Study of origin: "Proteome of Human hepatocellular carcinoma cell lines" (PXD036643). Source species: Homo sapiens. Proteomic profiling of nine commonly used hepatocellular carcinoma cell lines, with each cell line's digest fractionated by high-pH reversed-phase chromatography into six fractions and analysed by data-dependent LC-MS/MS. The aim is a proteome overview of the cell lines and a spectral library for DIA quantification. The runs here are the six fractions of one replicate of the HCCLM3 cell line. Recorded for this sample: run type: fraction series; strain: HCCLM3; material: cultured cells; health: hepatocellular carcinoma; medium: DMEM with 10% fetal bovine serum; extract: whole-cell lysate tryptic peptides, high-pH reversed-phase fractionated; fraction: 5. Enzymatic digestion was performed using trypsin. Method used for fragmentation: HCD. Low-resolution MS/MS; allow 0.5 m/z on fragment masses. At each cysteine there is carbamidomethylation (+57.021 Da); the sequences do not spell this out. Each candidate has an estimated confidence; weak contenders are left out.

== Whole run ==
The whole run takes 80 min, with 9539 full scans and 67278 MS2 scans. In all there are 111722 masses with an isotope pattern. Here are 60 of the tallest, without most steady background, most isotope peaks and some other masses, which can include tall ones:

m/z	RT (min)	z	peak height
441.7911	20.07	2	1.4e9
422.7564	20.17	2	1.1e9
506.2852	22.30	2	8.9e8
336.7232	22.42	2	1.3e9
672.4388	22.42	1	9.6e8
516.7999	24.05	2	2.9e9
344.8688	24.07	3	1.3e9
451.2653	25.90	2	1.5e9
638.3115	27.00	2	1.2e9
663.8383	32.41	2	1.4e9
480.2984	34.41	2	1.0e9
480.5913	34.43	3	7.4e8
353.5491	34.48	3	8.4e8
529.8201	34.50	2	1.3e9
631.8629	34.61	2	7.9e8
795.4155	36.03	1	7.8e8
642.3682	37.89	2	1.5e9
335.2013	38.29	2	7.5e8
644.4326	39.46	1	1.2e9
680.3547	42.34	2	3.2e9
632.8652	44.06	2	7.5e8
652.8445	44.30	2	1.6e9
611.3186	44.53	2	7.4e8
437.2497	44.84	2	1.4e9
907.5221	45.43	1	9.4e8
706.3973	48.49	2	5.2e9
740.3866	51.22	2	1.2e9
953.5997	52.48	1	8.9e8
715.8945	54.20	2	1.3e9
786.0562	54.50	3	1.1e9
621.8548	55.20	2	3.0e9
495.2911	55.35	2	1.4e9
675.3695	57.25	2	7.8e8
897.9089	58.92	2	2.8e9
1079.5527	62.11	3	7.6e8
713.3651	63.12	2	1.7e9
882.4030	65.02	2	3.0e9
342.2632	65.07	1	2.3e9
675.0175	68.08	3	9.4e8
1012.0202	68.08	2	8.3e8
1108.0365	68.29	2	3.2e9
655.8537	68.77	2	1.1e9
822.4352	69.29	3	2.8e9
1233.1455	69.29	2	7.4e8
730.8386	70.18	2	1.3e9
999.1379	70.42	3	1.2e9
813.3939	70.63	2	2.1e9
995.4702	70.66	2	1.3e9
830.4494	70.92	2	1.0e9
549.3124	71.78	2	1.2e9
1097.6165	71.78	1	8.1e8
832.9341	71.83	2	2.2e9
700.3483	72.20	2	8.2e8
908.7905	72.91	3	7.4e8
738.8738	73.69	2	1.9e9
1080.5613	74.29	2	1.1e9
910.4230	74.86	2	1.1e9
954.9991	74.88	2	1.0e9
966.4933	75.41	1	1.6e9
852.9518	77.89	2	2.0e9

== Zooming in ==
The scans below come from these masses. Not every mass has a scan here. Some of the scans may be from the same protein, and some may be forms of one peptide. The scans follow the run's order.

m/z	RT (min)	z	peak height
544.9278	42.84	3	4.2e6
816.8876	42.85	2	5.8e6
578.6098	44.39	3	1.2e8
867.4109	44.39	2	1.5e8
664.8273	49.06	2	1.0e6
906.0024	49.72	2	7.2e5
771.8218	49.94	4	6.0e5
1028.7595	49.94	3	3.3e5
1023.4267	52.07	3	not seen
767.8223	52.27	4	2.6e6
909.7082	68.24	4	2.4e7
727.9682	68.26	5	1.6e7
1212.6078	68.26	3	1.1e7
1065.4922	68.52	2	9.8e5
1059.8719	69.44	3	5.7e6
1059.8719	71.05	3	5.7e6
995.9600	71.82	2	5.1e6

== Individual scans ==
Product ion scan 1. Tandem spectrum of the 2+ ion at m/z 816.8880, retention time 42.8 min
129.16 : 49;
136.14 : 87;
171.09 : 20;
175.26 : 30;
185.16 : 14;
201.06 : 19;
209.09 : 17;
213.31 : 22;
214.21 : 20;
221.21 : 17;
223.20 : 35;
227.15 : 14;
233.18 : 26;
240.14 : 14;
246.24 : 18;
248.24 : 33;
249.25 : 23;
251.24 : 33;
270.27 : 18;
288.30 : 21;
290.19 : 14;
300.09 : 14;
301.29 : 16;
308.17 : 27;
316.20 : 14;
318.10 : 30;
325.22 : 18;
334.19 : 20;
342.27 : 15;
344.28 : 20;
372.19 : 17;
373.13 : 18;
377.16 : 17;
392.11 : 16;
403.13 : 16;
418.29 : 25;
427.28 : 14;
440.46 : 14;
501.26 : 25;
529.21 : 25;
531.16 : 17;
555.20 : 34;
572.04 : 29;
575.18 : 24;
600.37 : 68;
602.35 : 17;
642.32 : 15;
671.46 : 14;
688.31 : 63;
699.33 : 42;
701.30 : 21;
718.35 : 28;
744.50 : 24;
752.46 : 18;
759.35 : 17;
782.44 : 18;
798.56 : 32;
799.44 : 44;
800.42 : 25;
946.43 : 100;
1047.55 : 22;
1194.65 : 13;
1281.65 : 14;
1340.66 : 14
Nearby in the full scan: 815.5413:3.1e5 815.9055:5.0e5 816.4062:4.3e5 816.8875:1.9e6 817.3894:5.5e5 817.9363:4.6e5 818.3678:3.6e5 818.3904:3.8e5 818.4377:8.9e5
Assignments: 248.24 (y2); 418.29 (y4); 555.20 (y5); 718.35 (y6); 946.43 (y8); 1047.55 (y9); 1194.65 (y10); 1281.65 (y11); 251.24 (b2); 129.16 (y1-H2O); 701.30 (y6-NH3); 233.18 (b2-H2O); 334.19 (b3-H2O); 223.20 (a2)
Likeliest peptide: YSTSFTPMYHAVTK (near certain)

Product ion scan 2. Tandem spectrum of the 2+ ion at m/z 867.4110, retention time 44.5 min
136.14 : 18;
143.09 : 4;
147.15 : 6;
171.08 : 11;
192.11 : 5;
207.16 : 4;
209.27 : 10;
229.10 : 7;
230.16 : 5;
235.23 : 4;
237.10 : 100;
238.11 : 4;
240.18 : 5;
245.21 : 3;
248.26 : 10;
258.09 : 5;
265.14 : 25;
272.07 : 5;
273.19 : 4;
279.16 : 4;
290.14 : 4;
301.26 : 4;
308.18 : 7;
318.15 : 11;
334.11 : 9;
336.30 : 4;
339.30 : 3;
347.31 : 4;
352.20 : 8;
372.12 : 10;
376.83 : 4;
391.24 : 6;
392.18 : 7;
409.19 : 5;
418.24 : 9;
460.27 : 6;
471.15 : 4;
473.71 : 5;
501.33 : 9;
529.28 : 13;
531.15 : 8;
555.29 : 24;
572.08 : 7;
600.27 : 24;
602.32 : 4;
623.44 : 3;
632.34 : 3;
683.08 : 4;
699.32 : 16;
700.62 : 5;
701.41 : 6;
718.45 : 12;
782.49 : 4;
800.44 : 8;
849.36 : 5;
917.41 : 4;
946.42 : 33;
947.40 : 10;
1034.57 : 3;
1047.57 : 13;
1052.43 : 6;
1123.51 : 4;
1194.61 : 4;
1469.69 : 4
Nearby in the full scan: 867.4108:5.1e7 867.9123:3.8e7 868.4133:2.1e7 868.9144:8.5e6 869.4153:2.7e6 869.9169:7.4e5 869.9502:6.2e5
Relative to scan 1, the neutral mass is about 101.05 Da heavier. Recurring here: that scan's y2, y4, y5, y6, y8, y9 and y10. Shifted by that mass: scan 1's b2 to 352.20 (b3 here).
Assignments: 147.15 (y1); 248.26 (y2); 347.31 (y3); 418.24 (y4); 555.29 (y5); 718.45 (y6); 849.36 (y7); 946.42 (y8); 473.71 (y8(2+)); 1047.57 (y9); 1194.61 (y10); 1469.69 (y13); 265.14 (b2); 352.20 (b3); 701.41 (y6-NH3); 334.11 (b3-H2O); 237.10 (a2); 136.14 (immonium Y); 947.40 (y8 13C)
Likeliest peptide: TYSTSFTPMYHAVTK (near certain)

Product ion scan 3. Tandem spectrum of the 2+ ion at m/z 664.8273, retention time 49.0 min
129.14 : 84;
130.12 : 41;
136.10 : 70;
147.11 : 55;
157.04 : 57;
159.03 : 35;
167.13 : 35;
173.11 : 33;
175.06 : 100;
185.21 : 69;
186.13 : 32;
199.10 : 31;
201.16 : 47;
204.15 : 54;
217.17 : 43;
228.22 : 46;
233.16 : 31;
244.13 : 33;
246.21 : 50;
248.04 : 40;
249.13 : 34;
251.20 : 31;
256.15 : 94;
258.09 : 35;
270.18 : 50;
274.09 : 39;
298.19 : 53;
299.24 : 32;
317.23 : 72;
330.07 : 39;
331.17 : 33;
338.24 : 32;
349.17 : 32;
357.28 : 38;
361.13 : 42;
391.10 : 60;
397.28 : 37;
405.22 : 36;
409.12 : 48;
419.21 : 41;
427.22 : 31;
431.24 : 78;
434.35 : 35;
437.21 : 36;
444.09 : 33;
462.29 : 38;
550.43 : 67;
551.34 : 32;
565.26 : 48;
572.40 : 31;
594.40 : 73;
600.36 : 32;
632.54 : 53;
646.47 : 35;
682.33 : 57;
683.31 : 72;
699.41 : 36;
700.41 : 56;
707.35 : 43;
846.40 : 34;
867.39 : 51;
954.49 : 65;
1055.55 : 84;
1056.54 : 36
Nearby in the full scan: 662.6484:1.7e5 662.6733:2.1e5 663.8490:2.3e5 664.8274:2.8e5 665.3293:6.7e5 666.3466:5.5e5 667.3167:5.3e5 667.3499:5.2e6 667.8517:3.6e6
Assignments: 204.15 (y2); 317.23 (y3); 431.24 (y4); 594.40 (y5); 707.35 (y6); 867.39 (y7); 434.35 (y7(2+)); 954.49 (y8); 1055.55 (y9); 175.06 (b2); 274.09 (b3); 462.29 (b5); 129.14 (y1-H2O); 157.04 (b2-H2O); 256.15 (b3-H2O); 246.21 (a3); 147.11 (y1 or a2); 136.10 (immonium Y); 1056.54 (y9 13C)
Likeliest peptide: SSVTSCLYNLGK (near certain)

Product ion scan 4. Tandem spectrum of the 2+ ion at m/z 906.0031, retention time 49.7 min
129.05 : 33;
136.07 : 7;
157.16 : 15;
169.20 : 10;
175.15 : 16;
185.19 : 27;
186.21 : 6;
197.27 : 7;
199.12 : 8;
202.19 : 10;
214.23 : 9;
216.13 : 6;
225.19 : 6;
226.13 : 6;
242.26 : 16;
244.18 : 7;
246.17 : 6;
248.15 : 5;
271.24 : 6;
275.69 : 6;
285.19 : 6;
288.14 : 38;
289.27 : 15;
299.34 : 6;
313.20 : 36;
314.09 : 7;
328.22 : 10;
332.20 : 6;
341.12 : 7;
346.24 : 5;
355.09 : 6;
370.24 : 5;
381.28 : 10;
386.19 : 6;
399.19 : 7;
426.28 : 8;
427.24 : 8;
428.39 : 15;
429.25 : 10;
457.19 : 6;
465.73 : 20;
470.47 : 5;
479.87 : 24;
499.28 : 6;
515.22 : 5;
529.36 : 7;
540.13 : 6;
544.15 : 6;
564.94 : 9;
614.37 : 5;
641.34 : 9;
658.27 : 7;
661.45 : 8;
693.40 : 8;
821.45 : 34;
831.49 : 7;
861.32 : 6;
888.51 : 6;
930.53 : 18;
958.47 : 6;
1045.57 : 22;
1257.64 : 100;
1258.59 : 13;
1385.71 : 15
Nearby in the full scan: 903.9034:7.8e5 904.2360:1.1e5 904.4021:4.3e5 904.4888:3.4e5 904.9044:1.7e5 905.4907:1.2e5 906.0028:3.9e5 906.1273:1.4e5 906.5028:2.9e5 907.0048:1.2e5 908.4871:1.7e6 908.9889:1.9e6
Assignments: 175.15 (y1); 288.14 (y2); 831.49 (y7); 930.53 (y8); 465.73 (y8(2+)); 1045.57 (y9); 1257.64 (y11); 1385.71 (y12); 693.40 (y12(2+)); 185.19 (b2); 313.20 (b3); 426.28 (b4); 271.24 (y2-NH3); 157.16 (a2); 285.19 (a3); 1258.59 (y11 13C)
Likeliest peptide: ALQLKPDDVITQSNLR (near certain)

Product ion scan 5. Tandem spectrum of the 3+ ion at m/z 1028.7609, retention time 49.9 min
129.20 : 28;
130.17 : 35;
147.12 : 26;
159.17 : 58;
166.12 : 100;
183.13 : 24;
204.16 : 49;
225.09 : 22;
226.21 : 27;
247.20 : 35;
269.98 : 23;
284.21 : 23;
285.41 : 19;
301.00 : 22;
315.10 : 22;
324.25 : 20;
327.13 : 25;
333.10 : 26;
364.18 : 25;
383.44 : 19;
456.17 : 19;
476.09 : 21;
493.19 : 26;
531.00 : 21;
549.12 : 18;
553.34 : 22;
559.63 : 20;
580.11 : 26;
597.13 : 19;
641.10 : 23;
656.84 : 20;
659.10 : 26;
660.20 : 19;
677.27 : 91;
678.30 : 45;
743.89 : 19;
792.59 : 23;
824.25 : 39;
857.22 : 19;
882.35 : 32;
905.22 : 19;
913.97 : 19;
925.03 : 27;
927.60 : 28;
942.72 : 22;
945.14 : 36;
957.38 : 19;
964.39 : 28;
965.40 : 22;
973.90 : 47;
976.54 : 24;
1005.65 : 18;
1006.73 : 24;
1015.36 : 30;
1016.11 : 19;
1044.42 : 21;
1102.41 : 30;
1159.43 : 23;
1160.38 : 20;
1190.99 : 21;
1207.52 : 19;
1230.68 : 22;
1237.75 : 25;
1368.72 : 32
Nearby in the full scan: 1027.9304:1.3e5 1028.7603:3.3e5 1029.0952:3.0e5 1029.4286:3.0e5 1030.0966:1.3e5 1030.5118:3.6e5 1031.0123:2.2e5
Assignments: 147.12 (y1); 204.16 (y2); 333.10 (y3); 493.19 (y4); 677.27 (y6); 824.25 (y7); 1044.42 (y9); 1159.43 (y10); 957.38 (y16(2+)); 1102.41 (b18(2+)); 315.10 (y3-H2O); 247.20 (b2 or y4(2+)); 580.11 (y5 or y10(2+)); 159.17 (immonium W); 678.30 (y6 13C); 1160.38 (y10 13C)
Likeliest peptide: VM(+15.99)WNTAVHSEFM(+15.99)HDHADYGFPSCEGK (near certain)

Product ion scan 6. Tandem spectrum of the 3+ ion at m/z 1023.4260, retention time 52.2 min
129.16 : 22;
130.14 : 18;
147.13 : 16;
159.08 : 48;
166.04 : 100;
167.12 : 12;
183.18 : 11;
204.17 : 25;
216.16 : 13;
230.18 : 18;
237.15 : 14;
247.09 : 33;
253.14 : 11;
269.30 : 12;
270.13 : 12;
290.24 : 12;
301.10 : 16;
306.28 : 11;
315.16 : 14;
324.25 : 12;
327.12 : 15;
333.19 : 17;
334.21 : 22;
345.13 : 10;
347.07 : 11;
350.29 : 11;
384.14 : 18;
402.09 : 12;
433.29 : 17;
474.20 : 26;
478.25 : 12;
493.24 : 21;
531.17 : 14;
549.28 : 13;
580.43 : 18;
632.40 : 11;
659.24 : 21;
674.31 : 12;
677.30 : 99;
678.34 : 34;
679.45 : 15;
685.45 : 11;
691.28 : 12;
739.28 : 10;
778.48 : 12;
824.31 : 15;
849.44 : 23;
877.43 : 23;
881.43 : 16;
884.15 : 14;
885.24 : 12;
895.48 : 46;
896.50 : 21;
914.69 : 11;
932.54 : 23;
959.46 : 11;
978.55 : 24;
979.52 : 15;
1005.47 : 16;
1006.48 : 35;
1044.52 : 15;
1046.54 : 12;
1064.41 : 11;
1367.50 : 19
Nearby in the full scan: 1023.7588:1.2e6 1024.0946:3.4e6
Compared with scan 5, this peptide measures about 16.00 Da lighter. The peaks in common include that scan's y1, y2, y3, y4, y6, y7 and y9.
Assignments: 147.13 (y1); 204.17 (y2); 333.19 (y3); 493.24 (y4); 677.30 (y6); 824.31 (y7); 881.43 (y8); 1044.52 (y9); 1367.50 (y12); 247.09 (b2); 433.29 (b3); 478.25 (b8(2+)); 129.16 (y1-H2O); 315.16 (y3-H2O); 580.43 (y10(2+) or y5); 159.08 (immonium W); 678.34 (y6 13C)
Likeliest peptide: VM(+15.99)WNTAVHSEFMHDHADYGFPSCEGK (likely); or VMWNTAVHSEFM(+15.99)HDHADYGFPSCEGK (long shot)
The doubt is over which residue is modified.

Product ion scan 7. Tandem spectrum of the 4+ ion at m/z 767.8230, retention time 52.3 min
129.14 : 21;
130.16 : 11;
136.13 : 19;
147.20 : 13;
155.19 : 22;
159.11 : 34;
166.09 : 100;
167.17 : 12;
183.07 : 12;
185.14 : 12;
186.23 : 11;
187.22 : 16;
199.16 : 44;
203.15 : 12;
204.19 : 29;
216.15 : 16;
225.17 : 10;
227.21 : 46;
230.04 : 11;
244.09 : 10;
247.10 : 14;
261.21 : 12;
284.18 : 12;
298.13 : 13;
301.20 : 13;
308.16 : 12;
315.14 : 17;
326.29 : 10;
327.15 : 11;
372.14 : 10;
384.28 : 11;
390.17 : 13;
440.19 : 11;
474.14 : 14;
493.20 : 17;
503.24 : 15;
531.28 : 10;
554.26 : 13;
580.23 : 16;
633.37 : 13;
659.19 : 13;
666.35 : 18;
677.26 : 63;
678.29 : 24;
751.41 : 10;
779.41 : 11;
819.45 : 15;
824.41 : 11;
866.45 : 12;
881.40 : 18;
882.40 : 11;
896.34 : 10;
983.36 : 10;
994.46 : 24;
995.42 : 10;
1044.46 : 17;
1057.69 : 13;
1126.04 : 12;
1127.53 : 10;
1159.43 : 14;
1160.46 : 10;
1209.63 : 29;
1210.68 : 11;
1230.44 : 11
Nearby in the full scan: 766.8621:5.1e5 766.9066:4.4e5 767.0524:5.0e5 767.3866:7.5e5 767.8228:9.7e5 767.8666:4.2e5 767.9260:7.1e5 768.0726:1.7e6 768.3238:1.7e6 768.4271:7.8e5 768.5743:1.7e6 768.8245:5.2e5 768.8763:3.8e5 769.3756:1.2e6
Against scan 5, this peptide measures about 16.00 Da lighter. The peaks in common include that scan's y1, y2, y4, y6, y7, y9 and y10.
Assignments: 147.20 (y1); 204.19 (y2); 493.20 (y4); 580.23 (y5); 677.26 (y6); 824.41 (y7); 881.40 (y8); 1044.46 (y9); 1159.43 (y10); 1230.44 (y11); 1057.69 (y18(2+)); 1126.04 (y19(2+)); 247.10 (b2); 129.14 (y1-H2O); 315.14 (y3-H2O); 136.13 (immonium Y); 159.11 (immonium W); 678.29 (y6 13C); 882.40 (y8 13C); 1160.46 (y10 13C)
Likeliest peptide: VM(+15.99)WNTAVHSEFMHDHADYGFPSCEGK (near certain)

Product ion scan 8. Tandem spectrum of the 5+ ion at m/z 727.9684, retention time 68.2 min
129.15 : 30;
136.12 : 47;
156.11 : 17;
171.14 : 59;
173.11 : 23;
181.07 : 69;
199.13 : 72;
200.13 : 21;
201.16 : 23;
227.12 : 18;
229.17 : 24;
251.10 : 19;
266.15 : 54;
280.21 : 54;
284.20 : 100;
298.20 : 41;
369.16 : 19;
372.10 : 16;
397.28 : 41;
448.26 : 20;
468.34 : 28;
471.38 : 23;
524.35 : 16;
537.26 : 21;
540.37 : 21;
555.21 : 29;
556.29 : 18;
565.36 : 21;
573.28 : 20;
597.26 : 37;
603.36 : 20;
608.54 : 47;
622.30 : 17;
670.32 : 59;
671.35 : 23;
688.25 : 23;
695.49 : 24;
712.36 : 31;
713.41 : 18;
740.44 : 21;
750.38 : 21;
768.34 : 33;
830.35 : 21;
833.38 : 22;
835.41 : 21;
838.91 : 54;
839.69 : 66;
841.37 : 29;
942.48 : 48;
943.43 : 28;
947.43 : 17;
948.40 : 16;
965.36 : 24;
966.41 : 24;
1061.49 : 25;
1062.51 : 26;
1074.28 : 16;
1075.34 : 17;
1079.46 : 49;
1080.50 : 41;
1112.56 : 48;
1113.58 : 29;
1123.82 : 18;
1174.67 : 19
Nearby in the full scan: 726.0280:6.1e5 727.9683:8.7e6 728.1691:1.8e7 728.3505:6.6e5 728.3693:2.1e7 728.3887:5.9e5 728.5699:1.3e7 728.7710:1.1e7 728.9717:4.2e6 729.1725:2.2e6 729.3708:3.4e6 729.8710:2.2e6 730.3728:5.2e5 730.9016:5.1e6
Assignments: 284.20 (y2); 397.28 (y3); 199.13 (y3(2+)); 468.34 (y4); 597.26 (y5); 712.36 (y6); 841.37 (y7); 942.48 (y8); 1112.56 (y10); 838.91 (y16(2+)); 1074.28 (y20(2+)); 1123.82 (y21(2+)); 573.28 (b5); 688.25 (b6); 965.36 (b8); 1079.46 (b9); 540.37 (b9(2+)); 129.15 (y1-H2O); 266.15 (y2-H2O); 227.12 (b2-H2O); 555.21 (b5-H2O); 670.32 (b6-H2O); 833.38 (b7-H2O); 947.43 (b8-H2O); 1061.49 (b9-H2O); 1062.51 (b9-NH3); 136.12 (immonium Y); 671.35 (b6-H2O 13C); 713.41 (y6 13C); 943.43 (y8 13C); 1080.50 (b9 13C); 1113.58 (y10 13C)
Likeliest peptide: EDSKLDYNNIPTVVFSHPPIGTVGLTEDEAIHK (very likely)

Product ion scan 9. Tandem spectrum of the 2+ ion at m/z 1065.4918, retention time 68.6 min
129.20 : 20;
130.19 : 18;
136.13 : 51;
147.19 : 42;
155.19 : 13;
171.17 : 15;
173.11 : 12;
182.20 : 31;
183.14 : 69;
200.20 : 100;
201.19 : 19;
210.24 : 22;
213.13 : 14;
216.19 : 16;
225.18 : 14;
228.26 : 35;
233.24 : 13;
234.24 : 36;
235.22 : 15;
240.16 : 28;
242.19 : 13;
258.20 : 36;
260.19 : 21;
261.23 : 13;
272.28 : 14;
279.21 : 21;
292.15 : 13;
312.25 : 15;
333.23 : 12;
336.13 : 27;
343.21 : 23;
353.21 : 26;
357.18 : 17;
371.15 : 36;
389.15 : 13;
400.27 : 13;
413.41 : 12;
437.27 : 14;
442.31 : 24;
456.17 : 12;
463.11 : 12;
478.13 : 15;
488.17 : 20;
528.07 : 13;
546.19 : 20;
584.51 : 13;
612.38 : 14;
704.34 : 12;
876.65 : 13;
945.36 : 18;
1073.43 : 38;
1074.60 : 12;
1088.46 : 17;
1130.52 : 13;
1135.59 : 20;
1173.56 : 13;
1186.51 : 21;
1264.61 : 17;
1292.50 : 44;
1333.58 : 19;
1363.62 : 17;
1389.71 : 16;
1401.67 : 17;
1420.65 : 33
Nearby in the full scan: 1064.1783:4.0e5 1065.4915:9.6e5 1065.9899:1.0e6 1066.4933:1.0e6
Assignments: 147.19 (y1); 234.24 (y2); 333.23 (y3); 1073.43 (y10); 1186.51 (y11); 1333.58 (y12); 1420.65 (y13); 228.26 (b2); 129.20 (y1-H2O); 216.19 (y2-H2O); 210.24 (b2-H2O); 488.17 (b4-H2O); 546.19 (b5-NH3); 200.20 (a2); 478.13 (a4); 136.13 (immonium Y); 1074.60 (y10 13C)
Likeliest peptide: QVYDGFSFIGNTGPYEVSK with a sodium ion in place of a proton (+21.982 Da) (unlocalised) (toss-up)

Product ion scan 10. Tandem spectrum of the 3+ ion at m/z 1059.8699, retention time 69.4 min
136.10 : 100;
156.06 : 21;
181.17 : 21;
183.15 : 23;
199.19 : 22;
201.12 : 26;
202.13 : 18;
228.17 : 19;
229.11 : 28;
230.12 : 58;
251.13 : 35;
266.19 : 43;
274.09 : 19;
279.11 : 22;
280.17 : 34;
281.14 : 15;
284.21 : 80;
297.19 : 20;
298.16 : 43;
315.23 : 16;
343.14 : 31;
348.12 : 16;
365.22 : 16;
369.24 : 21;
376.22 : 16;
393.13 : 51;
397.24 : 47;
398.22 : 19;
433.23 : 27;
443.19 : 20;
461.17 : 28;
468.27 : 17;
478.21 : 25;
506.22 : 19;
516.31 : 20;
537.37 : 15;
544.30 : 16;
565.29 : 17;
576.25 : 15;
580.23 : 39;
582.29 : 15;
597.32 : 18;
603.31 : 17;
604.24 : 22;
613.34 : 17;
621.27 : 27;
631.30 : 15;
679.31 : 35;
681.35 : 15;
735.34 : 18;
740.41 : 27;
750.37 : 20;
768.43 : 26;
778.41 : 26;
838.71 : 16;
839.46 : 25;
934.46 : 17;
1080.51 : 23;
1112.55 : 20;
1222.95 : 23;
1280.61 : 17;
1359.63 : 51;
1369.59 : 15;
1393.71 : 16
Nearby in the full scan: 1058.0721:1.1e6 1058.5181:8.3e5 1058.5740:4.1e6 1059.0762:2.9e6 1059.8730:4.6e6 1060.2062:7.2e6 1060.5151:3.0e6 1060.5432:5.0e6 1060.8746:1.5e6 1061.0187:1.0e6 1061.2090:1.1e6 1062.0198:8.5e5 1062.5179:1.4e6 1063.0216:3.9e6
Compared with scan 8, the neutral mass is about 458.22 Da lighter. Shared peaks include scan 8's y2, y3, y3(2+), y4, y5 and y10. Moved by the same mass: that scan's b9 to 621.27 (b5 here).
Assignments: 284.21 (y2); 397.24 (y3); 199.19 (y3(2+)); 468.27 (y4); 597.32 (y5); 1112.55 (y10); 1369.59 (y13); 1222.95 (y23(2+)); 1393.71 (y26(2+)); 229.11 (b2); 506.22 (b4); 621.27 (b5); 266.19 (y2-H2O); 603.31 (b5-H2O); 604.24 (b5-NH3); 201.12 (a2); 478.21 (a4); 136.10 (immonium Y)
Likeliest peptide: LDYNN(+0.98)IPTVVFSHPPIGTVGLTEDEAIHK (likely); or LDYN(+0.98)NIPTVVFSHPPIGTVGLTEDEAIHK (long shot)
The doubt is over which residue is modified.

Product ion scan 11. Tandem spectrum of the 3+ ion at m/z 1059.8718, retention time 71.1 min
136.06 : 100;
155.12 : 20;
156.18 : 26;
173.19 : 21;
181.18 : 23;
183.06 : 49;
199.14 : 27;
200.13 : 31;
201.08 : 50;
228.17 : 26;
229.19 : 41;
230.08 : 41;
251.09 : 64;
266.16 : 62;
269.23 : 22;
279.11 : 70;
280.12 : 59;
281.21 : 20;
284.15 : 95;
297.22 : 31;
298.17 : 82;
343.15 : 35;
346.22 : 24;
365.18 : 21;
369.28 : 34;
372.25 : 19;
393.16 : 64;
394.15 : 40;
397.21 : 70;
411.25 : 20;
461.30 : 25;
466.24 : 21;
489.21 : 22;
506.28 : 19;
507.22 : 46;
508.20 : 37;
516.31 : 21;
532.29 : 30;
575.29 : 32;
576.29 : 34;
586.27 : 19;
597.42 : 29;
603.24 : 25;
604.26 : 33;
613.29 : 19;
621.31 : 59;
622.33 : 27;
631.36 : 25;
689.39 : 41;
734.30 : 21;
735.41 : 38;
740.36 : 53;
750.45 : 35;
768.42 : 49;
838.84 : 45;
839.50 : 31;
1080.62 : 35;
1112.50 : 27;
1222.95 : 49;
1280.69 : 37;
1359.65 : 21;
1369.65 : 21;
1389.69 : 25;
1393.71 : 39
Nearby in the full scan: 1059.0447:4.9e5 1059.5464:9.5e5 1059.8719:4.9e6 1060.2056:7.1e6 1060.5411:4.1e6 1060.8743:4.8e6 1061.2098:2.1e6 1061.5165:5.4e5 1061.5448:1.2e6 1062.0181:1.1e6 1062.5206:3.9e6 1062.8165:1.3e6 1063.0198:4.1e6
Assignments: 284.15 (y2); 397.21 (y3); 199.14 (y3(2+)); 597.42 (y5); 1112.50 (y10); 1369.65 (y13); 838.84 (y16(2+)); 1222.95 (y23(2+)); 1393.71 (y26(2+)); 229.19 (b2); 506.28 (b4); 621.31 (b5); 734.30 (b6); 516.31 (b9(2+)); 266.16 (y2-H2O); 603.24 (b5-H2O); 201.08 (a2); 489.21 (b4-NH3 or y14-H2O(3+)); 136.06 (immonium Y); 622.33 (b5 13C)
Likeliest peptide: LDYNN(+0.98)IPTVVFSHPPIGTVGLTEDEAIHK (toss-up); or LDYN(+0.98)NIPTVVFSHPPIGTVGLTEDEAIHK (toss-up)
The doubt is over which residue is modified.

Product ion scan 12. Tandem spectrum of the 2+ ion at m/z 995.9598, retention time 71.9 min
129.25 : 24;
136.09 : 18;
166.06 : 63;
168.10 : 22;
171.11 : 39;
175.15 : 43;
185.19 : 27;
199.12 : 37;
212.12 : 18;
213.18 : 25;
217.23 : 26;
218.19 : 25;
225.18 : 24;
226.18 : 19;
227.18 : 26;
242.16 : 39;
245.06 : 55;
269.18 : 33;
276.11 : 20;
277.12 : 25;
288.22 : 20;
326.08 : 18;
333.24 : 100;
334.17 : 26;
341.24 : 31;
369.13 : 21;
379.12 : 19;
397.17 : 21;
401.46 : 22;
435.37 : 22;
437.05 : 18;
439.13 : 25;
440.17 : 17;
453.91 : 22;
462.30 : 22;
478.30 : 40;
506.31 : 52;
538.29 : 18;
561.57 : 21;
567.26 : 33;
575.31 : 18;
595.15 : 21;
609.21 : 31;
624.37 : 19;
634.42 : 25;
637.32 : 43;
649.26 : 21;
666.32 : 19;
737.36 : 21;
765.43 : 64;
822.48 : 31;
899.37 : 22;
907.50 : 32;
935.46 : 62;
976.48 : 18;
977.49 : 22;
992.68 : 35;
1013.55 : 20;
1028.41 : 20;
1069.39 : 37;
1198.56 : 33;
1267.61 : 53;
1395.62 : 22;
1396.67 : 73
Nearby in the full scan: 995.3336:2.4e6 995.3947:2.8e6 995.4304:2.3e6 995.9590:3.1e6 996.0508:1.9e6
Assignments: 166.06 (y1); 199.12 (b2); 369.13 (b4); 506.31 (b5); 637.32 (b6); 765.43 (b7); 822.48 (b8); 935.46 (b9); 992.68 (b10); 1267.61 (b12); 634.42 (b12(2+)); 1396.67 (b13); 333.24 (y3-H2O); 171.11 (a2); 341.24 (a4); 478.30 (a5); 737.36 (a7)
Likeliest peptide: VVGIHMQGLGCDEMLQGF (near certain)

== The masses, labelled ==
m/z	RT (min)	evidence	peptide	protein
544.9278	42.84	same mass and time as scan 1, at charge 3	YSTSFTPMYHAVTK	GSR
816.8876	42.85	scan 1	YSTSFTPMYHAVTK	GSR
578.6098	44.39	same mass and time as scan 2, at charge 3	TYSTSFTPMYHAVTK	GSR
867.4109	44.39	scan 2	TYSTSFTPMYHAVTK	GSR
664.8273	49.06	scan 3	SSVTSCLYNLGK	TMTC2
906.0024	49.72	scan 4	ALQLKPDDVITQSNLR	TMTC2
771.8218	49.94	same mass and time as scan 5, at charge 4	VM(+15.99)WNTAVHSEFM(+15.99)HDHADYGFPSCEGK	GSR
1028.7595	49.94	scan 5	VM(+15.99)WNTAVHSEFM(+15.99)HDHADYGFPSCEGK	GSR
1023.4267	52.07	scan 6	VM(+15.99)WNTAVHSEFMHDHADYGFPSCEGK (site uncertain)	GSR
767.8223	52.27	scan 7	VM(+15.99)WNTAVHSEFMHDHADYGFPSCEGK	GSR
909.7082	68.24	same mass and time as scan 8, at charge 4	EDSKLDYNNIPTVVFSHPPIGTVGLTEDEAIHK	GSR
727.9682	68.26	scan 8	EDSKLDYNNIPTVVFSHPPIGTVGLTEDEAIHK	GSR
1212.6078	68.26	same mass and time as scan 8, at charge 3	EDSKLDYNNIPTVVFSHPPIGTVGLTEDEAIHK	GSR
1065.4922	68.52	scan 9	QVYDGFSFIGNTGPYEVSK and a sodium ion in place of a proton (+21.982 Da), position not fixed by the fragments (only a guess)	TSNAX, if the peptide is right
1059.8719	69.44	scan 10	LDYNN(+0.98)IPTVVFSHPPIGTVGLTEDEAIHK (uncertain)	GSR, if the peptide is right
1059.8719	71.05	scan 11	LDYNN(+0.98)IPTVVFSHPPIGTVGLTEDEAIHK (site uncertain)	GSR
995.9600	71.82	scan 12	VVGIHMQGLGCDEMLQGF	GSR

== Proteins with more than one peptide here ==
- Scans 1, 2, 5, 6, 7, 8, 11 and 12: 6 peptides of Glutathione reductase, mitochondrial (GSR, P00390). These scans cover residues 112-137, 402-434, 442-456 and 474-491 of its 522 residues. Scan 10 may belong here too.
- Scans 3 and 4: 2 peptides of Protein O-mannosyl-transferase TMTC2 (TMTC2, Q8N394). These scans cover residues 603-614 and 805-820 of its 836 residues.